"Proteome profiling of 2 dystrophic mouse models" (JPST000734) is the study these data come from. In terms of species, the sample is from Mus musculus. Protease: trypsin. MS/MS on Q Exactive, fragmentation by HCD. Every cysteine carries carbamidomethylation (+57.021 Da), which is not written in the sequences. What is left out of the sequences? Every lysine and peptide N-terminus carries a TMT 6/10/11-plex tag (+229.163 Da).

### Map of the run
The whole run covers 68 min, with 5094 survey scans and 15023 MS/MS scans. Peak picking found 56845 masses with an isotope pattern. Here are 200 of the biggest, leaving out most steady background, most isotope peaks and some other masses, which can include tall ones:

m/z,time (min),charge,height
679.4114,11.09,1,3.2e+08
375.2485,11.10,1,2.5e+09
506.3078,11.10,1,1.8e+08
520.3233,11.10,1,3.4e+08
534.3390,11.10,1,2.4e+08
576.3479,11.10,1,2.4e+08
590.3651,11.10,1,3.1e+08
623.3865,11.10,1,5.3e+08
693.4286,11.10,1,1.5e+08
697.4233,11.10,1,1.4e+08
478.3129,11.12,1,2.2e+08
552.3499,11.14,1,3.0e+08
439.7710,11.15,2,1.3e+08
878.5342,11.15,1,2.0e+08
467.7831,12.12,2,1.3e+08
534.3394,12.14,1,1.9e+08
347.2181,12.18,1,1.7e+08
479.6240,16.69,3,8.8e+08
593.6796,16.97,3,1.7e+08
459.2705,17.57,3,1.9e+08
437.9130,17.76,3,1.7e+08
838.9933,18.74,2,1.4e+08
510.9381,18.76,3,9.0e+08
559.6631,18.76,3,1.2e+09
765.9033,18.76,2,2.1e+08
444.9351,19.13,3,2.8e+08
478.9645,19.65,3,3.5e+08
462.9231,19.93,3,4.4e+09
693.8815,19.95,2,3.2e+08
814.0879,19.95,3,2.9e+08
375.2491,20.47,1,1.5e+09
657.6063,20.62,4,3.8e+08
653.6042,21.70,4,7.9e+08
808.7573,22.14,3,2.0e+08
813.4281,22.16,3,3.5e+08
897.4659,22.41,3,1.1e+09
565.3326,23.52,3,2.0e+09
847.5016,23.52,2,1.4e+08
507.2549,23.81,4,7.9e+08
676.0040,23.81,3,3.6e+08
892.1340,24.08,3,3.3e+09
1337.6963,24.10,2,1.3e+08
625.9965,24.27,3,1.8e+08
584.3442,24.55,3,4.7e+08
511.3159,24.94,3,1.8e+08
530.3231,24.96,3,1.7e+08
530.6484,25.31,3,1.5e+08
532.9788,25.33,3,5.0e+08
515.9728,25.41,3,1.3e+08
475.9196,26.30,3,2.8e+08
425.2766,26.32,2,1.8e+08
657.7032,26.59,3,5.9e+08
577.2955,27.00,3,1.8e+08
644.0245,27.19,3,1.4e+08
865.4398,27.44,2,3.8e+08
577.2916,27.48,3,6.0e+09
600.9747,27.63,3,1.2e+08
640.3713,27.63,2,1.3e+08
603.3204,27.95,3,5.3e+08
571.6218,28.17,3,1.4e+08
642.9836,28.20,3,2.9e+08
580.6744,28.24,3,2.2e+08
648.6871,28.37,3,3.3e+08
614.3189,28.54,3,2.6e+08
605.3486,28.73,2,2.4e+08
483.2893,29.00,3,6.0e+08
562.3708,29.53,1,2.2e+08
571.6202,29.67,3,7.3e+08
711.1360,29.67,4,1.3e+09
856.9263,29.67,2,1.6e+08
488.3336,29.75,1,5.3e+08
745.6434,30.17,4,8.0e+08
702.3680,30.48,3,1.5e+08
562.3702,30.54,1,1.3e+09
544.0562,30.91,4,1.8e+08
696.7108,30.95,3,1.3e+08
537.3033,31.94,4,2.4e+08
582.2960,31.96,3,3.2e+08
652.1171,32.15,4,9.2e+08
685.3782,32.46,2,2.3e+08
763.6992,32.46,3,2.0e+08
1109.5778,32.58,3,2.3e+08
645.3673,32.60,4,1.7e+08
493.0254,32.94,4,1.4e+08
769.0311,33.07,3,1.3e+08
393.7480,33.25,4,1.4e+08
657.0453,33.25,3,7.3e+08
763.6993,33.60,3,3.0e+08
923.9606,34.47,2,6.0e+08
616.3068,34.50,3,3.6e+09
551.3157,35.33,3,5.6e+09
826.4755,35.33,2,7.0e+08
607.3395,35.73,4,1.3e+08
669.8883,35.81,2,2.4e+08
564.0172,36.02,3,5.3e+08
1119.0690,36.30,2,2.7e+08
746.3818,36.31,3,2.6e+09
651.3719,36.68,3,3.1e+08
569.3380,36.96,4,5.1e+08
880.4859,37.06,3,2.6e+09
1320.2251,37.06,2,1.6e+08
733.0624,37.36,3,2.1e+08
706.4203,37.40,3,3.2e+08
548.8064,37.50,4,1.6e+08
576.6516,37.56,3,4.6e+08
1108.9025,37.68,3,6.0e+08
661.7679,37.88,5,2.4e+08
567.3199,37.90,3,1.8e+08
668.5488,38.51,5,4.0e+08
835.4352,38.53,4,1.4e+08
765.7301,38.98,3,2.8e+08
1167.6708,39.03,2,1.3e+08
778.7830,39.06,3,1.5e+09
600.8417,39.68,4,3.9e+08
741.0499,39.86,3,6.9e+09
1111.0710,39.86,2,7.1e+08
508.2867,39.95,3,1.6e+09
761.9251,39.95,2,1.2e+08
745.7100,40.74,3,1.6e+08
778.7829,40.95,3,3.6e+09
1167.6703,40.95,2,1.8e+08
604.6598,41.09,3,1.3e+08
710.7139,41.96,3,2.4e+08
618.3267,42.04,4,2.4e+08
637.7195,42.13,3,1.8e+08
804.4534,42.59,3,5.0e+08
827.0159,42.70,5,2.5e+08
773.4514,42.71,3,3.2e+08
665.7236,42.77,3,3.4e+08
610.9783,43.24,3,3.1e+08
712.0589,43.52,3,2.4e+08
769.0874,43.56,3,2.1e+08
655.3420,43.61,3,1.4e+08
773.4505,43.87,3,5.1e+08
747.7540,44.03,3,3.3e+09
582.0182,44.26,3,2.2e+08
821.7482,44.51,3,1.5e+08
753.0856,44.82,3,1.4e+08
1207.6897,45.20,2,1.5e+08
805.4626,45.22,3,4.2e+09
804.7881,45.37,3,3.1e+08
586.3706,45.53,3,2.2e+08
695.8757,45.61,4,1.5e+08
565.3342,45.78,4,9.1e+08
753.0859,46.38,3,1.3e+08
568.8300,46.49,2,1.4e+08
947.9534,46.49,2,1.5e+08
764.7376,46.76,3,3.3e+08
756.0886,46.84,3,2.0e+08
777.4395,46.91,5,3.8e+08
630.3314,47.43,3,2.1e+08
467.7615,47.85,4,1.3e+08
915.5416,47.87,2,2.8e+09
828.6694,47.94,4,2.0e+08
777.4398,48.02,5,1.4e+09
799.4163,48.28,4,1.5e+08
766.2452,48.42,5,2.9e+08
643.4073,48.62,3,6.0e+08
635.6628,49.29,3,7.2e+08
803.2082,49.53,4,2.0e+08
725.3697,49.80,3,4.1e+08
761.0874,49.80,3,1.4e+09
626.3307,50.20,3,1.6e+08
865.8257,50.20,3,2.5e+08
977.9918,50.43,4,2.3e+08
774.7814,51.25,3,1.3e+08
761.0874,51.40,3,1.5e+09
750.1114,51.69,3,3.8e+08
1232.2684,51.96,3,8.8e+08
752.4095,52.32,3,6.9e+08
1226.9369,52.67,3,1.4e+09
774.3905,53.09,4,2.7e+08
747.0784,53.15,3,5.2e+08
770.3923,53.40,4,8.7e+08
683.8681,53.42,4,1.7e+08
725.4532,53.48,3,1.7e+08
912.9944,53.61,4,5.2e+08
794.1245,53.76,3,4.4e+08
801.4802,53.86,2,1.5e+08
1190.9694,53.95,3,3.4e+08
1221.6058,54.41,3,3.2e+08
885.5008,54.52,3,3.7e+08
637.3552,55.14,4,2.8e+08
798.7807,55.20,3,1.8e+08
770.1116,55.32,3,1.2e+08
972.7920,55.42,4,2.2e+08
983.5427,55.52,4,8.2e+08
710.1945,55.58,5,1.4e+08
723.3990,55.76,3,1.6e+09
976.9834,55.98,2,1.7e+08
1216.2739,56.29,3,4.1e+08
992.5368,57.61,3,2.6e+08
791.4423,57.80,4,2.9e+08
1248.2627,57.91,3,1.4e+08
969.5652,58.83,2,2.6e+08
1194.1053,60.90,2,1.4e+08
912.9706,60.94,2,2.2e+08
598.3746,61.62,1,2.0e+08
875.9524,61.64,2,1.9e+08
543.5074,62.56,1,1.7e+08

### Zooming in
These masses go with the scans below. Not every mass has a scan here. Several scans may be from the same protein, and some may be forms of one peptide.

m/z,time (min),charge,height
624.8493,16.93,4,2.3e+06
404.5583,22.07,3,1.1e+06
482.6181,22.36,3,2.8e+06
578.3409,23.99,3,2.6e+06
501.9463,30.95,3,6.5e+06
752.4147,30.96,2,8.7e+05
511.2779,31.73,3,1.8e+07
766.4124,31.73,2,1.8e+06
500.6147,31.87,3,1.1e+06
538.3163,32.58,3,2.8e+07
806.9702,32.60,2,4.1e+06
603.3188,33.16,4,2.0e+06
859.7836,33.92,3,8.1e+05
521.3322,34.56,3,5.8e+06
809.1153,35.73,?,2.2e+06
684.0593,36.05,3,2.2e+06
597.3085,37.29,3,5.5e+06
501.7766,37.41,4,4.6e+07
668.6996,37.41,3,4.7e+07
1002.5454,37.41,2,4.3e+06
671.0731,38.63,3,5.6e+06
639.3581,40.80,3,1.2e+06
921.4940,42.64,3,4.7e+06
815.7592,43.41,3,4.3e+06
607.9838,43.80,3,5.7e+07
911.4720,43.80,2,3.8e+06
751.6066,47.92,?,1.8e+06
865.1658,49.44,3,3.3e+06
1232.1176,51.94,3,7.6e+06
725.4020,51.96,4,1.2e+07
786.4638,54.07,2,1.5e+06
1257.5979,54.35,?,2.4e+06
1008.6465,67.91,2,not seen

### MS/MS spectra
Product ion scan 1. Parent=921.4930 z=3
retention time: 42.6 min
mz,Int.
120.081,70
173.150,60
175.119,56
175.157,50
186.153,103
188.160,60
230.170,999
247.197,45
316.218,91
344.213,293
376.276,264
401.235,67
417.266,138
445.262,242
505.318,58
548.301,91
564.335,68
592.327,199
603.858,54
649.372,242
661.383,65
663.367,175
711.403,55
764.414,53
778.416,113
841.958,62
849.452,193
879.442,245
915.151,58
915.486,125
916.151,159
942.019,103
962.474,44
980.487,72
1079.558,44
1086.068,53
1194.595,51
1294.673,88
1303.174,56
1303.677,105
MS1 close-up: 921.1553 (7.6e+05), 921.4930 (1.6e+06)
Leading candidate: NTFATDTVNFTNKAEGSEK as its M+1 isotope
Confidence in the match: high, 98%
Source protein: Protein phosphatase 1 regulatory subunit 3A (Ppp1r3a, Q99MR9)
Identified fragments: 376.276 (y1) | 505.318 (y2) | 649.372 (y4) | 778.416 (y5) | 849.452 (y6) | 603.858 (y7^2) | 711.403 (y9^2) | 841.958 (y11^2) | 942.019 (y13^2) | 344.213 (b1) | 445.262 (b2) | 592.327 (b3) | 663.367 (b4) | 764.414 (b5) | 879.442 (b6) | 980.487 (b7) | 1079.558 (b8) | 962.474 (b7-H2O) | 316.218 (a1) | 417.266 (a2) | 564.335 (a3) | 915.151 (precursor-H2O^3) | 915.486 (precursor-NH3^3) | 120.081 (immonium F) | 230.170 (cleaved tag)

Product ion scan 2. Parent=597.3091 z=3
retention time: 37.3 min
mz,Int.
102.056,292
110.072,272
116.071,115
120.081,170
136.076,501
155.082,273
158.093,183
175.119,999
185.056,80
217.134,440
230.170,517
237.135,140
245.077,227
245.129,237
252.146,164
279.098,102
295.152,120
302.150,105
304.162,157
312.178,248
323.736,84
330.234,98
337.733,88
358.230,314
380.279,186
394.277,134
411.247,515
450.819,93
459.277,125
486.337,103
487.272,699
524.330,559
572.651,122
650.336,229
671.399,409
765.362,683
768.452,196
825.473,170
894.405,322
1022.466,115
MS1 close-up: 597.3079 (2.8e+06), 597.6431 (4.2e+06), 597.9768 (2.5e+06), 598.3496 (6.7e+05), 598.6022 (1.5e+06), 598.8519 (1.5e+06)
Leading candidate: QEYDEAGPFIVHR
Confidence in the match: medium, 75%
Identified fragments: 175.119 (y1) | 312.178 (y2) | 411.247 (y3) | 524.330 (y4) | 671.399 (y5) | 768.452 (y6) | 825.473 (y7) | 358.230 (b1) | 487.272 (b2) | 650.336 (b3) | 765.362 (b4) | 894.405 (b5) | 1022.466 (b7) | 158.093 (y1-NH3) | 295.152 (y2-NH3) | 330.234 (a1) | 459.277 (a2) | 155.082 (int GP) | 217.134 (int PF-CO) | 237.135 (int VH) | 245.077 (int DE) | 245.129 (int PF) | 279.098 (int YD) | 302.150 (int GPF) | 102.056 (immonium E) | 110.072 (immonium H) | 120.081 (immonium F) | 136.076 (immonium Y) | 230.170 (cleaved tag)

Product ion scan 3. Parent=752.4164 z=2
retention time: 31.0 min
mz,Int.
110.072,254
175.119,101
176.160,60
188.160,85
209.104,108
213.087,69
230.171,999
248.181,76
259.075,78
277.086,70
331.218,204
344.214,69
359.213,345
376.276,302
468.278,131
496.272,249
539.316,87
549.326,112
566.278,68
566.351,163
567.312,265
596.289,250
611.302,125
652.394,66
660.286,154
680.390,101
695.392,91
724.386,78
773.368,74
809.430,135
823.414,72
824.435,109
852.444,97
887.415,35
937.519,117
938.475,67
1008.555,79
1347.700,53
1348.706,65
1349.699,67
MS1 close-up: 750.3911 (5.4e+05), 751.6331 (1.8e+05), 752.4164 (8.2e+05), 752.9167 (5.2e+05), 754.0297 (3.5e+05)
Leading candidate: EHAIEEW(+3.99)K
Confidence in the match: fairly high, 90%
Source protein: Mitogen-activated protein kinase 9 (Mapk9, Q9WTU6)
Identified fragments: 376.276 (y1) | 566.351 (y2) | 695.392 (y3) | 824.435 (y4) | 937.519 (y5) | 1008.555 (y6) | 359.213 (b1) | 496.272 (b2) | 567.312 (b3) | 680.390 (b4) | 809.430 (b5) | 938.475 (b6) | 549.326 (y2-NH3) | 331.218 (a1) | 468.278 (a2) | 539.316 (a3) | 652.394 (a4) | 209.104 (int HA) | 110.072 (immonium H) | 230.171 (cleaved tag)

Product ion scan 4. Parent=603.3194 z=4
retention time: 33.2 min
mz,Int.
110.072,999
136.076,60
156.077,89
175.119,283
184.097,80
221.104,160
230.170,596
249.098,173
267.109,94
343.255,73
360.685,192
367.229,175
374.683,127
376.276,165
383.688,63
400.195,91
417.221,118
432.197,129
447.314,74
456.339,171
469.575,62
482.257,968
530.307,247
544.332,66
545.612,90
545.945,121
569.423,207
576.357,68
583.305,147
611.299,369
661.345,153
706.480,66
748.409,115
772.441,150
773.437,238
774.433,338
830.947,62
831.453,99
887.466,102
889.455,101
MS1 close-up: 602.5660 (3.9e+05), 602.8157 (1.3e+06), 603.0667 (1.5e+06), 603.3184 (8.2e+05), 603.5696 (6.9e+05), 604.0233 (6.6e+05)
Leading candidate: HDEHN(+0.98)GKELDLMINQR as its M+2 isotope
Confidence in the match: fairly high, 90%
Source protein: Protein phosphatase 1 regulatory subunit 3A (Ppp1r3a, Q99MR9)
Identified fragments: 175.119 (y1) | 417.221 (y3) | 530.307 (y4) | 661.345 (y5) | 774.433 (y6) | 889.455 (y7) | 773.437 (y11^2) | 830.947 (y12^2) | 367.229 (b1) | 482.257 (b2) | 611.299 (b3) | 374.683 (b4^2) | 432.197 (b5^2) | 469.575 (b8^3) | 545.612 (b10^3) | 583.305 (b11^3) | 400.195 (y3-NH3) | 249.098 (int EH-H2O) | 267.109 (int EH) | 544.332 (int GKE) | 110.072 (immonium H) | 230.170 (cleaved tag) | 545.945 (b10^3 iso1) | 831.453 (y12^2 iso1)

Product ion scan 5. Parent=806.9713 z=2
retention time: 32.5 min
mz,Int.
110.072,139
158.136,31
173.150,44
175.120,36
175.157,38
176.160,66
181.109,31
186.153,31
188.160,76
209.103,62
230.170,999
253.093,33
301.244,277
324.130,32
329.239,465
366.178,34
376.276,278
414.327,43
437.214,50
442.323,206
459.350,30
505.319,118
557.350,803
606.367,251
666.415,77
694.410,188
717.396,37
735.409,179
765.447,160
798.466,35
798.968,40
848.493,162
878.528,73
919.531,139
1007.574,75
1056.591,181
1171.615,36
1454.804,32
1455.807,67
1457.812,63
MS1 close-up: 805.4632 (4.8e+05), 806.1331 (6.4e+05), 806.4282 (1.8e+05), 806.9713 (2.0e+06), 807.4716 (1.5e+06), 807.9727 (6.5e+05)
Leading candidate: VIDHAIETEK
Confidence in the match: high, 99%
Source protein: Spectrin beta chain, erythrocytic (Sptb, P15508)
Identified fragments: 376.276 (y1) | 505.319 (y2) | 606.367 (y3) | 735.409 (y4) | 848.493 (y5) | 919.531 (y6) | 1056.591 (y7) | 1171.615 (y8) | 329.239 (b1) | 442.323 (b2) | 557.350 (b3) | 694.410 (b4) | 765.447 (b5) | 878.528 (b6) | 1007.574 (b7) | 717.396 (y4-H2O) | 301.244 (a1) | 414.327 (a2) | 666.415 (a4) | 181.109 (int HA-CO) | 209.103 (int HA) | 253.093 (int DH) | 324.130 (int DHA) | 366.178 (int IDH) | 437.214 (int IDHA) | 110.072 (immonium H) | 230.170 (cleaved tag)

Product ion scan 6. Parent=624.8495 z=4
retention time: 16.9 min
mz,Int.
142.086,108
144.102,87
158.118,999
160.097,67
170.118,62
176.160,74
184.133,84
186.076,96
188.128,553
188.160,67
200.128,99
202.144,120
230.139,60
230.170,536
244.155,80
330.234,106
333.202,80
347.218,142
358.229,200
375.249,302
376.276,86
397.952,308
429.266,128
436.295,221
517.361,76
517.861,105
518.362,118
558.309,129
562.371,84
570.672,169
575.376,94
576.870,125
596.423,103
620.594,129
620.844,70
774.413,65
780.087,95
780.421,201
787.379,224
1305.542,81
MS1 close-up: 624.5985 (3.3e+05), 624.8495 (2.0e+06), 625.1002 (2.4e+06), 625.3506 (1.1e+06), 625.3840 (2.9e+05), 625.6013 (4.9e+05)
Leading candidate: QAENDSSNDDKTKK
Confidence in the match: high, 99%
Source protein: Serrate RNA effector molecule homolog (Srrt, Q99MR6)
Identified fragments: 376.276 (y1) | 596.423 (y4^2) | 397.952 (y4^3) | 436.295 (y5^3) | 570.672 (y9^3) | 358.229 (b1) | 429.266 (b2) | 558.309 (b3) | 787.379 (b5) | 1305.542 (b10) | 330.234 (a1) | 620.594 (precursor-NH3^4) | 230.170 (cleaved tag) | 620.844 (precursor-NH3^4 iso1)

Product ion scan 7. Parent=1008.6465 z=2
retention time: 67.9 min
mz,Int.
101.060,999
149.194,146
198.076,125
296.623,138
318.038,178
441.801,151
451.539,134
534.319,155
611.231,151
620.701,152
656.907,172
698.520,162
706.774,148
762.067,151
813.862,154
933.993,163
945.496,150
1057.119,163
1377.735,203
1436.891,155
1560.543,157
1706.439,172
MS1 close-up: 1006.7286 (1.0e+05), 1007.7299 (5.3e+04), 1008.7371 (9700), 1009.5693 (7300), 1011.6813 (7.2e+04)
Leading candidate: none found

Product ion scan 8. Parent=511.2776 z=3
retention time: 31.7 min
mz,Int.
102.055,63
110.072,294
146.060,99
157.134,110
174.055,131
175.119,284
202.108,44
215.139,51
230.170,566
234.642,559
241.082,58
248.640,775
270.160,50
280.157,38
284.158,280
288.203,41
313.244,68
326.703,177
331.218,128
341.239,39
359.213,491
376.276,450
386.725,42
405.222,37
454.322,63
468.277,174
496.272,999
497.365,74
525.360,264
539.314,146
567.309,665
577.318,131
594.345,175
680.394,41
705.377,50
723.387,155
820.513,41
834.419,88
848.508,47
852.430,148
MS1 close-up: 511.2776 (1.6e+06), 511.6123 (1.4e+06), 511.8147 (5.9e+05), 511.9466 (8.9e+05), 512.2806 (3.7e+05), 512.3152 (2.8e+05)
Compared with scan 3, the neutral mass is about 27.99 Da heavier. Shared peaks include that scan's b1, b2, b3, b4 and y1. Moved by the same mass: scan 3's y2 to 594.345, y3 to 723.387, y4 to 852.430.
Leading candidate: EHAIEEW(+31.99)K
Confidence in the match: fairly high, 90%
Source protein: Mitogen-activated protein kinase 9 (Mapk9, Q9WTU6)
Identified fragments: 376.276 (y1) | 594.345 (y2) | 723.387 (y3) | 852.430 (y4) | 359.213 (b1) | 496.272 (b2) | 248.640 (b2^2) | 567.309 (b3) | 284.158 (b3^2) | 680.394 (b4) | 405.222 (b5^2) | 577.318 (y2-NH3) | 705.377 (y3-H2O) | 834.419 (y4-H2O) | 331.218 (a1) | 468.277 (a2) | 539.314 (a3) | 102.055 (immonium E) | 110.072 (immonium H) | 230.170 (cleaved tag)

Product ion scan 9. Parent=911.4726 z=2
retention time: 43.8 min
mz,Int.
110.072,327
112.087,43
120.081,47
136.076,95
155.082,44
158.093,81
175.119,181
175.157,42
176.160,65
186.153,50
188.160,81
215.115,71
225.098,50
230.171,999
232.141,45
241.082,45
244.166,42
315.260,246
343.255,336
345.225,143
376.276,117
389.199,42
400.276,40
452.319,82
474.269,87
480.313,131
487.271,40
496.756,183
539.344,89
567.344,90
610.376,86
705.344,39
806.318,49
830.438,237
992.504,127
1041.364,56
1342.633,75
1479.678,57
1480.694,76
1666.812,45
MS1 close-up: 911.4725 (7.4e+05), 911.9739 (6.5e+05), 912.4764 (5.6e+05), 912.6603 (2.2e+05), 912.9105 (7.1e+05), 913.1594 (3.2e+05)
Leading candidate: LHSFYDVQEEIGR
Confidence in the match: high, 99%
Source protein: Obscurin (Obscn, A2AAJ9)
Identified fragments: 175.119 (y1) | 232.141 (y2) | 345.225 (y3) | 474.269 (y4) | 830.438 (y7) | 1342.633 (y11) | 1479.678 (y12) | 343.255 (b1) | 480.313 (b2) | 567.344 (b3) | 992.504 (b6) | 496.756 (b6^2) | 158.093 (y1-NH3) | 215.115 (y2-NH3) | 315.260 (a1) | 452.319 (a2) | 225.098 (int HS) | 110.072 (immonium H) | 112.087 (immonium R-NH3) | 120.081 (immonium F) | 136.076 (immonium Y) | 230.171 (cleaved tag)

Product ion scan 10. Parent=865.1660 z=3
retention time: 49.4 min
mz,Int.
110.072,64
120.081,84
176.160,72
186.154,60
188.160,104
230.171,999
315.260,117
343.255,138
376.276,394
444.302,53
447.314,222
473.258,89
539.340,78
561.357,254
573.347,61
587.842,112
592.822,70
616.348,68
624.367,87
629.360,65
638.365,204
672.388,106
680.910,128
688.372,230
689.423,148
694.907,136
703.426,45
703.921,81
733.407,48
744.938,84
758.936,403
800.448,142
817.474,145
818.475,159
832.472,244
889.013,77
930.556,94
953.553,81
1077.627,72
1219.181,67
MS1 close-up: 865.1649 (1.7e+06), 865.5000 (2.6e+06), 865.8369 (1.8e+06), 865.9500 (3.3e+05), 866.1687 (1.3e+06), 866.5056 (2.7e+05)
Leading candidate: LTEDKETLQFLQQNAK
Confidence in the match: high, 99%
Source protein: Gamma-tubulin complex component 2 (Tubgcp2, Q921G8)
Identified fragments: 376.276 (y1) | 447.314 (y2) | 561.357 (y3) | 817.474 (y5) | 930.556 (y6) | 1077.627 (y7) | 343.255 (b1) | 444.302 (b2) | 573.347 (b3) | 688.372 (b4) | 587.842 (b6^2) | 638.365 (b7^2) | 694.907 (b8^2) | 758.936 (b9^2) | 832.472 (b10^2) | 889.013 (b11^2) | 672.388 (y4-NH3) | 800.448 (y5-NH3) | 629.360 (b7-H2O^2) | 315.260 (a1) | 120.081 (immonium F) | 230.171 (cleaved tag)

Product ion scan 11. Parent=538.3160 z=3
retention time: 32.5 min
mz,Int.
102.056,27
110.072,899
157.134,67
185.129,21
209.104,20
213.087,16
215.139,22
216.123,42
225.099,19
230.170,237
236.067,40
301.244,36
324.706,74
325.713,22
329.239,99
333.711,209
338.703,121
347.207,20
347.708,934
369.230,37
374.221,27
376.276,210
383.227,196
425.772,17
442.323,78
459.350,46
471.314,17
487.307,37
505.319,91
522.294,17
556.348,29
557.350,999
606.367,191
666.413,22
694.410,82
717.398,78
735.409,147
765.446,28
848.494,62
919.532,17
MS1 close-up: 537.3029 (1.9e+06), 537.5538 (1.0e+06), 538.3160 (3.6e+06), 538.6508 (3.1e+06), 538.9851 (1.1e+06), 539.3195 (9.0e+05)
Same neutral mass as scan 5, at another charge and at about the same time. Shared peaks include scan 5's b4, b5, y1, y2, y3, y4, y5 and y6.
Leading candidate: VIDHAIETEK
Confidence in the match: high, 99%
Source protein: Spectrin beta chain, erythrocytic (Sptb, P15508)
Identified fragments: 376.276 (y1) | 505.319 (y2) | 606.367 (y3) | 735.409 (y4) | 848.494 (y5) | 919.532 (y6) | 329.239 (b1) | 442.323 (b2) | 557.350 (b3) | 694.410 (b4) | 347.708 (b4^2) | 765.446 (b5) | 383.227 (b5^2) | 487.307 (y2-H2O) | 717.398 (y4-H2O) | 338.703 (b4-H2O^2) | 374.221 (b5-H2O^2) | 301.244 (a1) | 666.413 (a4) | 157.134 (int AI-CO) | 185.129 (int AI) | 209.104 (int HA) | 102.056 (immonium E) | 110.072 (immonium H) | 230.170 (cleaved tag)

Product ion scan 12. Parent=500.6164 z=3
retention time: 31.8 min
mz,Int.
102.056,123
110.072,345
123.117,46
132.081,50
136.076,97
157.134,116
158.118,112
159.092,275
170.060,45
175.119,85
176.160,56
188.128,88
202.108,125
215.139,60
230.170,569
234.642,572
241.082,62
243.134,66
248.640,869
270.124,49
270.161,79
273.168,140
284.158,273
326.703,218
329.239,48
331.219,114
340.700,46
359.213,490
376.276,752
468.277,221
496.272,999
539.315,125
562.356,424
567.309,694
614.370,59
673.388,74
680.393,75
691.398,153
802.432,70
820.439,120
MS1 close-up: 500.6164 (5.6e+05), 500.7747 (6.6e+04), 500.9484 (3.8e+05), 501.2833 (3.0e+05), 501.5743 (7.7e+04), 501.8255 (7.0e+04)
Relative to scan 3, this peptide measures about 3.99 Da lighter. Shared peaks include that scan's b1, b2, b3, b4 and y1. Moved by the same mass: that scan's y2 to 562.356, y3 to 691.398, y4 to 820.439.
Leading candidate: EHAIEEWK
Confidence in the match: high, 99%
Source protein: Mitogen-activated protein kinase 9 (Mapk9, Q9WTU6)
Identified fragments: 376.276 (y1) | 562.356 (y2) | 691.398 (y3) | 820.439 (y4) | 359.213 (b1) | 496.272 (b2) | 248.640 (b2^2) | 567.309 (b3) | 284.158 (b3^2) | 680.393 (b4) | 340.700 (b4^2) | 273.168 (y2-NH3^2) | 673.388 (y3-H2O) | 802.432 (y4-H2O) | 331.219 (a1) | 468.277 (a2) | 539.315 (a3) | 215.139 (int IE-CO) | 243.134 (int IE) | 102.056 (immonium E) | 110.072 (immonium H) | 159.092 (immonium W) | 230.170 (cleaved tag)

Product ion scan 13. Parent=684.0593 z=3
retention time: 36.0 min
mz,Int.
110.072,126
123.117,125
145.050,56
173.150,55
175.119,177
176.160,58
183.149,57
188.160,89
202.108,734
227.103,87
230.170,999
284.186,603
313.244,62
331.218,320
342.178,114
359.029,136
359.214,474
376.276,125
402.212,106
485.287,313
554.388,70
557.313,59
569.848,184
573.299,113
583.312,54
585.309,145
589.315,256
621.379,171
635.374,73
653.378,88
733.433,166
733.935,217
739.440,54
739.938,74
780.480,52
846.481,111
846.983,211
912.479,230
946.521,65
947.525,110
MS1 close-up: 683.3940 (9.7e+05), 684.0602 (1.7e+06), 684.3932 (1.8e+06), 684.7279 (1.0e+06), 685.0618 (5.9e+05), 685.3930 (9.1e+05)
Leading candidate: EPEPVKPLEE(+14.02)APSR
Confidence in the match: fairly high, 85%
Source protein: Protein phosphatase 1 regulatory subunit 3A (Ppp1r3a, Q99MR9)
Identified fragments: 175.119 (y1) | 573.299 (y5) | 912.479 (y8) | 635.374 (y9^2) | 733.433 (y11^2) | 359.214 (b1) | 585.309 (b3) | 569.848 (b6^2) | 739.440 (b9^2) | 846.481 (b11^2) | 342.178 (y3-NH3) | 331.218 (a1) | 557.313 (a3) | 554.388 (int PVK) | 780.480 (int PEPVK) | 230.170 (cleaved tag) | 733.935 (y11^2 iso1) | 739.938 (b9^2 iso1) | 846.983 (b11^2 iso1)

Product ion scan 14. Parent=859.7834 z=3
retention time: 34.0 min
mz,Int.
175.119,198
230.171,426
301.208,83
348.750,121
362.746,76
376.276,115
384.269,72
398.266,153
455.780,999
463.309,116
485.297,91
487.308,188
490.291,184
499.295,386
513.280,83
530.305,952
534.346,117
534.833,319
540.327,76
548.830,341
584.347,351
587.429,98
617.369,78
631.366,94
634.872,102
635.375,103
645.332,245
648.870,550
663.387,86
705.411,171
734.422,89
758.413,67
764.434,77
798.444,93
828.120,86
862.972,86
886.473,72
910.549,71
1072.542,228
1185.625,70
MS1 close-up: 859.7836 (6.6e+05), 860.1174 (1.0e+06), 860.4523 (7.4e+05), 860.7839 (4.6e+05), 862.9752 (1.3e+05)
Leading candidate: ASLKDSGE(+14.02)YTCETEASK
Confidence in the match: very low, 20%
Alternative assignments: ASLKDSGEYTCE(+14.02)TEASK, very low, 20%
Too few site-determining ions to place the modification firmly.
Source protein: Obscurin (Obscn, A2AAJ9), if the peptide is right
Identified fragments (top candidate): 376.276 (y1) | 463.309 (y2) | 534.346 (y3) | 663.387 (y4) | 764.434 (y5) | 301.208 (b1) | 487.308 (b5^2) | 230.171 (cleaved tag)

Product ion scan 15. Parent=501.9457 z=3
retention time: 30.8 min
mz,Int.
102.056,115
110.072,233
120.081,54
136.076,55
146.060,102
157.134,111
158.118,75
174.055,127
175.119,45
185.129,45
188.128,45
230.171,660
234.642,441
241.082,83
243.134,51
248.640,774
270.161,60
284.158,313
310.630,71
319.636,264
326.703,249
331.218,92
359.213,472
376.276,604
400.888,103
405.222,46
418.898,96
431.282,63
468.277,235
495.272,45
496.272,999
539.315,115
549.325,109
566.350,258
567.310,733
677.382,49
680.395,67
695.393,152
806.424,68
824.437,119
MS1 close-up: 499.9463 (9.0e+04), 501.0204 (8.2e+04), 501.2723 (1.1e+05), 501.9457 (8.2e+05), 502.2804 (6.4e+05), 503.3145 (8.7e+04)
Same neutral mass as scan 3, at another charge and at about the same time. The peaks in common include that scan's b1, b2, b3, b4, y1, y2, y3 and y4.
Leading candidate: EHAIEEW(+3.99)K
Confidence in the match: fairly high, 90%
Source protein: Mitogen-activated protein kinase 9 (Mapk9, Q9WTU6)
Identified fragments: 376.276 (y1) | 566.350 (y2) | 695.393 (y3) | 824.437 (y4) | 359.213 (b1) | 496.272 (b2) | 248.640 (b2^2) | 567.310 (b3) | 284.158 (b3^2) | 680.395 (b4) | 405.222 (b5^2) | 549.325 (y2-NH3) | 677.382 (y3-H2O) | 806.424 (y4-H2O) | 331.218 (a1) | 468.277 (a2) | 539.315 (a3) | 157.134 (int AI-CO) | 185.129 (int AI) | 243.134 (int IE) | 102.056 (immonium E) | 110.072 (immonium H) | 230.171 (cleaved tag)

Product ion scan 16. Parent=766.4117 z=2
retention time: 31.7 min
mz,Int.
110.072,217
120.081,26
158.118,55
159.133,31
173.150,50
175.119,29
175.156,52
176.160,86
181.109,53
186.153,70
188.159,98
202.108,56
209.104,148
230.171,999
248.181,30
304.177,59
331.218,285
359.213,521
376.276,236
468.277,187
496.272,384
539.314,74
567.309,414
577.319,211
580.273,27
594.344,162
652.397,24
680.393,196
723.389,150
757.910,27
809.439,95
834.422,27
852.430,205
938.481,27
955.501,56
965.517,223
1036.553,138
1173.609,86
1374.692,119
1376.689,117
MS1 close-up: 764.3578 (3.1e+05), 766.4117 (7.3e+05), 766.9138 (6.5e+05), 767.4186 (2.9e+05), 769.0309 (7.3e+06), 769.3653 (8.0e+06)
Same neutral mass as scan 8, at another charge and at about the same time. Shared peaks include scan 8's b1, b2, b3, b4, y1, y2, y3 and y4.
Leading candidate: EHAIEEW(+31.99)K
Confidence in the match: fairly high, 90%
Source protein: Mitogen-activated protein kinase 9 (Mapk9, Q9WTU6)
Identified fragments: 376.276 (y1) | 594.344 (y2) | 723.389 (y3) | 852.430 (y4) | 965.517 (y5) | 1036.553 (y6) | 1173.609 (y7) | 359.213 (b1) | 496.272 (b2) | 567.309 (b3) | 680.393 (b4) | 809.439 (b5) | 938.481 (b6) | 577.319 (y2-NH3) | 834.422 (y4-H2O) | 331.218 (a1) | 468.277 (a2) | 539.314 (a3) | 652.397 (a4) | 181.109 (int HA-CO) | 209.104 (int HA) | 110.072 (immonium H) | 230.171 (cleaved tag)

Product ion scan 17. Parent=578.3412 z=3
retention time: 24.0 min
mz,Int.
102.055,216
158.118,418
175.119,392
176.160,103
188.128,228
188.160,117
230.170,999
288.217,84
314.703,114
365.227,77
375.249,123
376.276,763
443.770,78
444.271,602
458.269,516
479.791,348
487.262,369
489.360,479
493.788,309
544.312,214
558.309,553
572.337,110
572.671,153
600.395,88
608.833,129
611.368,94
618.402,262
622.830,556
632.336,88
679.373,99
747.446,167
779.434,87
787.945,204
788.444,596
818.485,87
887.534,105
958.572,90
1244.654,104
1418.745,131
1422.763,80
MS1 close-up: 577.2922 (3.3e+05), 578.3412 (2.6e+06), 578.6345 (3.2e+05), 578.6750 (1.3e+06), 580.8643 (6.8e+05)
Leading candidate: KGD(-18.01)SSAEELK
Confidence in the match: low, 55%
Alternative assignments: KGDS(-18.01)SAEELK, very low, 15%; KGDSS(-18.01)AEELK, very low, 15%
Too few site-determining ions to place the modification firmly.
Source protein: Large ribosomal subunit protein eL13 (Rpl13, P47963)
Identified fragments (top candidate): 376.276 (y1) | 489.360 (y2) | 618.402 (y3) | 747.446 (y4) | 818.485 (y5) | 458.269 (b5^2) | 493.788 (b6^2) | 558.309 (b7^2) | 1244.654 (b8) | 622.830 (b8^2) | 679.373 (b9^2) | 600.395 (y3-H2O) | 572.337 (precursor-H2O^3) | 572.671 (precursor-NH3^3) | 102.055 (immonium E) | 230.170 (cleaved tag)

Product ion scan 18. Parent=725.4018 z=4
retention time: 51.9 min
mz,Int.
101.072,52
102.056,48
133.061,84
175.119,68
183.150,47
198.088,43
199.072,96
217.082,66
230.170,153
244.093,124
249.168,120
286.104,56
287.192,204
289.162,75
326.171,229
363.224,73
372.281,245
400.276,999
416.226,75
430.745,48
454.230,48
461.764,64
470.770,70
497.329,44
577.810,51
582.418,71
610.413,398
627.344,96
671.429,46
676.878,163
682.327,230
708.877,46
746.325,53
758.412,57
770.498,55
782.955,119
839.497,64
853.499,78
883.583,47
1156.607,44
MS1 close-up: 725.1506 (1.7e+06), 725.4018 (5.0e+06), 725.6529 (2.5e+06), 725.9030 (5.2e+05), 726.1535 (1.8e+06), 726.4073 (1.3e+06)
Leading candidate: GIPLDQSSELLVVVKDHETM(+15.99)GR as its M+1 isotope
Confidence in the match: fairly high, 85%
Source protein: Dysferlin (Dysf, Q9ESD7)
Identified fragments: 175.119 (y1) | 746.325 (y6) | 708.877 (y10^2) | 758.412 (y11^2) | 287.192 (b1) | 400.276 (b2) | 497.329 (b3) | 610.413 (b4) | 853.499 (b6) | 1156.607 (b9) | 416.226 (y4-CH4SO) | 682.327 (y6-CH4SO) | 676.878 (y10-CH4SO^2) | 372.281 (a2) | 582.418 (a4) | 199.072 (int SE-H2O) | 217.082 (int SE) | 244.093 (int DQ) | 326.171 (int PLD) | 454.230 (int PLDQ) | 671.429 (int VVKD) | 101.072 (immonium Q) | 102.056 (immonium E) | 230.170 (cleaved tag)

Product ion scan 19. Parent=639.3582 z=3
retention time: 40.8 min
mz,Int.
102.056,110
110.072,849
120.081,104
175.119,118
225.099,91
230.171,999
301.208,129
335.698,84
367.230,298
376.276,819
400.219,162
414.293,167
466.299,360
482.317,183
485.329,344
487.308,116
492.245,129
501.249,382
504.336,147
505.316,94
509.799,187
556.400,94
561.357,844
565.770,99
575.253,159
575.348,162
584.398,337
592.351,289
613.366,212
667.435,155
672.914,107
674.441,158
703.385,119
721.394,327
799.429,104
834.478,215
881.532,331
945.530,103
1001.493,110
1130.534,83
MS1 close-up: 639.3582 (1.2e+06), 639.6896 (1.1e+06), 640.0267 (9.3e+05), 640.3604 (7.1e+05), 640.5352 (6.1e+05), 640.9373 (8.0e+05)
Leading candidate: ALAVM(+15.99)VDHLESEK
Confidence in the match: high, 99%
Source protein: Cytoskeleton-associated protein 5 (Ckap5, A2AGT5)
Identified fragments: 376.276 (y1) | 505.316 (y2) | 592.351 (y3) | 721.394 (y4) | 834.478 (y5) | 301.208 (b1) | 414.293 (b2) | 485.329 (b3) | 584.398 (b4) | 945.530 (b7) | 487.308 (y2-H2O) | 703.385 (y4-H2O) | 799.429 (y12-H2O^2) | 667.435 (b5-CH4SO) | 881.532 (b7-CH4SO) | 556.400 (a4) | 102.056 (immonium E) | 110.072 (immonium H) | 230.171 (cleaved tag)

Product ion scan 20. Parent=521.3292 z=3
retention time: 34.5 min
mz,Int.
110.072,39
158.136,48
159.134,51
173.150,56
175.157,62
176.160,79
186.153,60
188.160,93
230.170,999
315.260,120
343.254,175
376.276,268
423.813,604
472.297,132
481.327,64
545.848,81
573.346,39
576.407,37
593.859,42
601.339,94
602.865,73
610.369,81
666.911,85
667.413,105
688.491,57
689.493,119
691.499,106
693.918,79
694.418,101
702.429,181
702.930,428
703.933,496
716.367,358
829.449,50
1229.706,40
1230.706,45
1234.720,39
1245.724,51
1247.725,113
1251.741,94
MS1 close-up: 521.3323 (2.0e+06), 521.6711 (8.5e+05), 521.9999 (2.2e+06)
Leading candidate: LEEDLKK
Confidence in the match: low, 50%
Alternative assignments: IEEDLKK, low, 50%
Leucine and isoleucine cannot be told apart here.
Source protein: Triacylglycerol hydrolase DDHD2 (Ddhd2, Q80Y98) (or a close relative)
Identified fragments (top candidate): 376.276 (y1) | 423.813 (y3^2) | 481.327 (y4^2) | 545.848 (y5^2) | 610.369 (y6^2) | 343.254 (b1) | 472.297 (b2) | 601.339 (b3) | 716.367 (b4) | 829.449 (b5) | 593.859 (b6^2) | 315.260 (a1) | 573.346 (a3) | 230.170 (cleaved tag)

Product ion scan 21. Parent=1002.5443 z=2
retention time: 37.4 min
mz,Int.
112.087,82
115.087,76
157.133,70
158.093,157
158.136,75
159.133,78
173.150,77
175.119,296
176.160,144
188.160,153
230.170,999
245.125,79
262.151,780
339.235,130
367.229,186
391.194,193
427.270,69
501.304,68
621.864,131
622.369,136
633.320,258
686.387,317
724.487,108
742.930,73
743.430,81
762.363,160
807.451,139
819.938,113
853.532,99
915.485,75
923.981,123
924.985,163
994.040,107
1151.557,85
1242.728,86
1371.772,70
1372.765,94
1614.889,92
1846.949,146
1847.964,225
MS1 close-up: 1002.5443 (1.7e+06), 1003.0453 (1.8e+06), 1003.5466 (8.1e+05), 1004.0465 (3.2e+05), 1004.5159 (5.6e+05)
Leading candidate: HKEFLEELEESR
Confidence in the match: high, 99%
Source protein: Spectrin beta chain, erythrocytic (Sptb, P15508)
Identified fragments: 175.119 (y1) | 262.151 (y2) | 391.194 (y3) | 633.320 (y5) | 762.363 (y6) | 1151.557 (y9) | 367.229 (b1) | 724.487 (b2) | 853.532 (b3) | 1242.728 (b6) | 621.864 (b6^2) | 1371.772 (b7) | 686.387 (b7^2) | 742.930 (b8^2) | 807.451 (b9^2) | 915.485 (b11^2) | 158.093 (y1-NH3) | 245.125 (y2-NH3) | 339.235 (a1) | 994.040 (precursor-NH3^2) | 112.087 (immonium R-NH3) | 230.170 (cleaved tag) | 622.369 (b6^2 iso1) | 743.430 (b8^2 iso1) | 1372.765 (b7 iso1)

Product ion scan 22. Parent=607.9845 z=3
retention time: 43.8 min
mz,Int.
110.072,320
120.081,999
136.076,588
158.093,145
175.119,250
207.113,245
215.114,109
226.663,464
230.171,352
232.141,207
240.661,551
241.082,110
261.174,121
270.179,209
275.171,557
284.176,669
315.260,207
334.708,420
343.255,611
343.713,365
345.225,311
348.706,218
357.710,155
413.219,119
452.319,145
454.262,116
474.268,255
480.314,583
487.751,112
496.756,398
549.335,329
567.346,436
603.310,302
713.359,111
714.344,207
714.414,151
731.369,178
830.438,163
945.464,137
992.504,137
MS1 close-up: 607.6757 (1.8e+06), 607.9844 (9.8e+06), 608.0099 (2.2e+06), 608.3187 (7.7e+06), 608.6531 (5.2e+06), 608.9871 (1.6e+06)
Same neutral mass as scan 9, in a different charge state and at about the same time. Recurring here: scan 9's b3, b6, b6^2, y1, y2, y3, y4 and y7.
Leading candidate: LHSFYDVQEEIGR
Confidence in the match: high, 99%
Source protein: Obscurin (Obscn, A2AAJ9)
Identified fragments: 175.119 (y1) | 232.141 (y2) | 345.225 (y3) | 474.268 (y4) | 603.310 (y5) | 731.369 (y6) | 830.438 (y7) | 945.464 (y8) | 343.255 (b1) | 480.314 (b2) | 240.661 (b2^2) | 567.346 (b3) | 284.176 (b3^2) | 714.414 (b4) | 357.710 (b4^2) | 992.504 (b6) | 496.756 (b6^2) | 158.093 (y1-NH3) | 215.114 (y2-NH3) | 713.359 (y6-H2O) | 714.344 (y6-NH3) | 549.335 (b3-H2O) | 275.171 (b3-H2O^2) | 348.706 (b4-H2O^2) | 487.751 (b6-H2O^2) | 315.260 (a1) | 452.319 (a2) | 110.072 (immonium H) | 120.081 (immonium F) | 136.076 (immonium Y) | 230.171 (cleaved tag)

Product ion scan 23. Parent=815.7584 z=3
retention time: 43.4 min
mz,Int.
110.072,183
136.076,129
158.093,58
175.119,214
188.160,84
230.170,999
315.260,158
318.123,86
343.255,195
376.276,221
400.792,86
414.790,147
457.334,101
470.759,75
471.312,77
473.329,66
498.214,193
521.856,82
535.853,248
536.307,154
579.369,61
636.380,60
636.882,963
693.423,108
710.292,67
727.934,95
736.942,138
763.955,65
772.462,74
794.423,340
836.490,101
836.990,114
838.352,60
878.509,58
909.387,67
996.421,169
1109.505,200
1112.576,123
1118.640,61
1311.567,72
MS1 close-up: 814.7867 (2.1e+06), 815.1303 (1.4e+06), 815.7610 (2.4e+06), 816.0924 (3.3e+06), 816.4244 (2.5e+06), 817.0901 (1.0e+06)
Leading candidate: IQKLESDISAQM(+15.99)EYCR
Confidence in the match: high, 99%
Source protein: Fibrinogen beta chain (Fgb, Q8K0E8)
Identified fragments: 175.119 (y1) | 498.214 (y3) | 343.255 (b1) | 471.312 (b2) | 414.790 (b3^2) | 535.853 (b5^2) | 579.369 (b6^2) | 636.882 (b7^2) | 693.423 (b8^2) | 736.942 (b9^2) | 772.462 (b10^2) | 836.490 (b11^2) | 158.093 (y1-NH3) | 318.123 (y2-NH3) | 710.292 (y5-CH4SO) | 838.352 (y6-CH4SO) | 909.387 (y7-CH4SO) | 996.421 (y8-CH4SO) | 1109.505 (y9-CH4SO) | 1311.567 (y11-CH4SO) | 727.934 (b9-H2O^2) | 315.260 (a1) | 794.423 (precursor-CH4SO^3) | 136.076 (immonium Y) | 230.170 (cleaved tag) | 836.990 (b11^2 iso1)

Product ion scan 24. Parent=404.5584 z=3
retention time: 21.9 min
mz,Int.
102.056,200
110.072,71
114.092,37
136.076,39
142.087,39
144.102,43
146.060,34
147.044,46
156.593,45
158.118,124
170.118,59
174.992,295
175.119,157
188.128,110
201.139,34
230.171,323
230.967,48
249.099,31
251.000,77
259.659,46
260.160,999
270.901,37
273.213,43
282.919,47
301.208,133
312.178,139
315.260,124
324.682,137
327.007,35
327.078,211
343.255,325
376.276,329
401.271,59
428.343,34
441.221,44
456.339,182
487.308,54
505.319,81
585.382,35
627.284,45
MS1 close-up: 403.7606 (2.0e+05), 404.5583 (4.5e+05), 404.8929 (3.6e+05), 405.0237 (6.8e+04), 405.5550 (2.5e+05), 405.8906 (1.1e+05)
Leading candidate: LLEGEEHR
Confidence in the match: high, 99%
Source protein: Keratin, type II cuticular Hb2 (Krt82, Q99M74) (or a close relative), a common contaminant
Identified fragments: 175.119 (y1) | 312.178 (y2) | 156.593 (y2^2) | 441.221 (y3) | 627.284 (y5) | 343.255 (b1) | 456.339 (b2) | 585.382 (b3) | 315.260 (a1) | 428.343 (a2) | 102.056 (immonium E) | 110.072 (immonium H) | 230.171 (cleaved tag)

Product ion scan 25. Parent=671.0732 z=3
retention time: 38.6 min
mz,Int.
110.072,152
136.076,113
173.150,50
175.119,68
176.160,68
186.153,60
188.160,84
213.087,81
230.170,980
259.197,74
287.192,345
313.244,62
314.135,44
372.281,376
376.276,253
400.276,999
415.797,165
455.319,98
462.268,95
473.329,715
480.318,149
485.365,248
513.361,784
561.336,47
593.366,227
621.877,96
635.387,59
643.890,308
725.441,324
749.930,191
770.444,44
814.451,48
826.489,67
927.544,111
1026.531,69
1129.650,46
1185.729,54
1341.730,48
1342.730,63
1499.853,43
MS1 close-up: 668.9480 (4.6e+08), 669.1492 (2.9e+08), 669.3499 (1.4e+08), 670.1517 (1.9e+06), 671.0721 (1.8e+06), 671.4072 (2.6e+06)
Leading candidate: GLIPDTPEEKPK
Confidence in the match: high, 99%
Source protein: Serine racemase (Srr, Q9QZX7)
Identified fragments: 376.276 (y1) | 473.329 (y2) | 415.797 (y3^2) | 480.318 (y4^2) | 1185.729 (y6) | 593.366 (y6^2) | 643.890 (y7^2) | 749.930 (y9^2) | 287.192 (b1) | 400.276 (b2) | 513.361 (b3) | 725.441 (b5) | 826.489 (b6) | 455.319 (y2-H2O) | 259.197 (a1) | 372.281 (a2) | 485.365 (a3) | 213.087 (int PD) | 314.135 (int PDT) | 230.170 (cleaved tag)

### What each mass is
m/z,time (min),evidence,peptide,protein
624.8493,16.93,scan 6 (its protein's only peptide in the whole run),QAENDSSNDDKTKK,Srrt (rests on one peptide)
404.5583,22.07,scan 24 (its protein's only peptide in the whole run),LLEGEEHR,"Krt82 (or a close relative), a contaminant (rests on one peptide)"
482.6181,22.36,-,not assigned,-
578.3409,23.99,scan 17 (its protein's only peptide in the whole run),KGD(-18.01)SSAEELK (site uncertain),Rpl13 (rests on one peptide)
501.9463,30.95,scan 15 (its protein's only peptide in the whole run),EHAIEEW(+3.99)K,Mapk9 (rests on one peptide)
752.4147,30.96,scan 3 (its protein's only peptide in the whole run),EHAIEEW(+3.99)K,Mapk9 (rests on one peptide)
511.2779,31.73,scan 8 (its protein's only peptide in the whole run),EHAIEEW(+31.99)K,Mapk9 (rests on one peptide)
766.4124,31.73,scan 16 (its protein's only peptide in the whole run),EHAIEEW(+31.99)K,Mapk9 (rests on one peptide)
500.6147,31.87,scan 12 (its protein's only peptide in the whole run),EHAIEEWK,Mapk9 (rests on one peptide)
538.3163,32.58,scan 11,VIDHAIETEK,Sptb
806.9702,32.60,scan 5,VIDHAIETEK,Sptb
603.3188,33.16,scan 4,HDEHN(+0.98)GKELDLMINQR as its M+2 isotope,Ppp1r3a
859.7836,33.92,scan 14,ASLKDSGE(+14.02)YTCETEASK (only a guess),"Obscn, if the peptide is right"
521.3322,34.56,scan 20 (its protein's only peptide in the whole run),LEEDLKK (I or L uncertain),Ddhd2 (or a close relative) (rests on one peptide)
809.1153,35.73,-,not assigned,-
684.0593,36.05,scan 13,EPEPVKPLEE(+14.02)APSR,Ppp1r3a
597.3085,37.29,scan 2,QEYDEAGPFIVHR (uncertain),-
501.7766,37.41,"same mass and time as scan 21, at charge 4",HKEFLEELEESR,Sptb
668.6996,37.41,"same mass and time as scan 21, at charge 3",HKEFLEELEESR,Sptb
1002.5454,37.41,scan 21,HKEFLEELEESR,Sptb
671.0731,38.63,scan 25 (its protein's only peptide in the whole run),GLIPDTPEEKPK,Srr (rests on one peptide)
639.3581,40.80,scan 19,ALAVM(+15.99)VDHLESEK,Ckap5
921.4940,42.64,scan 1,NTFATDTVNFTNKAEGSEK as its M+1 isotope,Ppp1r3a
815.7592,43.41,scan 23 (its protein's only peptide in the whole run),IQKLESDISAQM(+15.99)EYCR,Fgb (rests on one peptide)
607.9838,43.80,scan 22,LHSFYDVQEEIGR,Obscn
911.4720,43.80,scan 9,LHSFYDVQEEIGR,Obscn
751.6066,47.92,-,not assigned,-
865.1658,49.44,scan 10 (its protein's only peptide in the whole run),LTEDKETLQFLQQNAK,Tubgcp2 (rests on one peptide)
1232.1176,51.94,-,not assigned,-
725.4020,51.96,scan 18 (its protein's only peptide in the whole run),GIPLDQSSELLVVVKDHETM(+15.99)GR as its M+1 isotope,Dysf (rests on one peptide)
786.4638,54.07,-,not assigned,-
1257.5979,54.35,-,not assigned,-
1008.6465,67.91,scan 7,not assigned,-

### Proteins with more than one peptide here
- Scans 1, 4 and 13: 3 peptides of Protein phosphatase 1 regulatory subunit 3A (Ppp1r3a, Q99MR9). These scans cover residues 238-251, 313-328 and 337-355 of its 1089 residues.
- Scans 5, 11 and 21: 2 peptides of Spectrin beta chain, erythrocytic (Sptb, P15508). These scans cover residues 293-302 and 777-788 of its 2128 residues.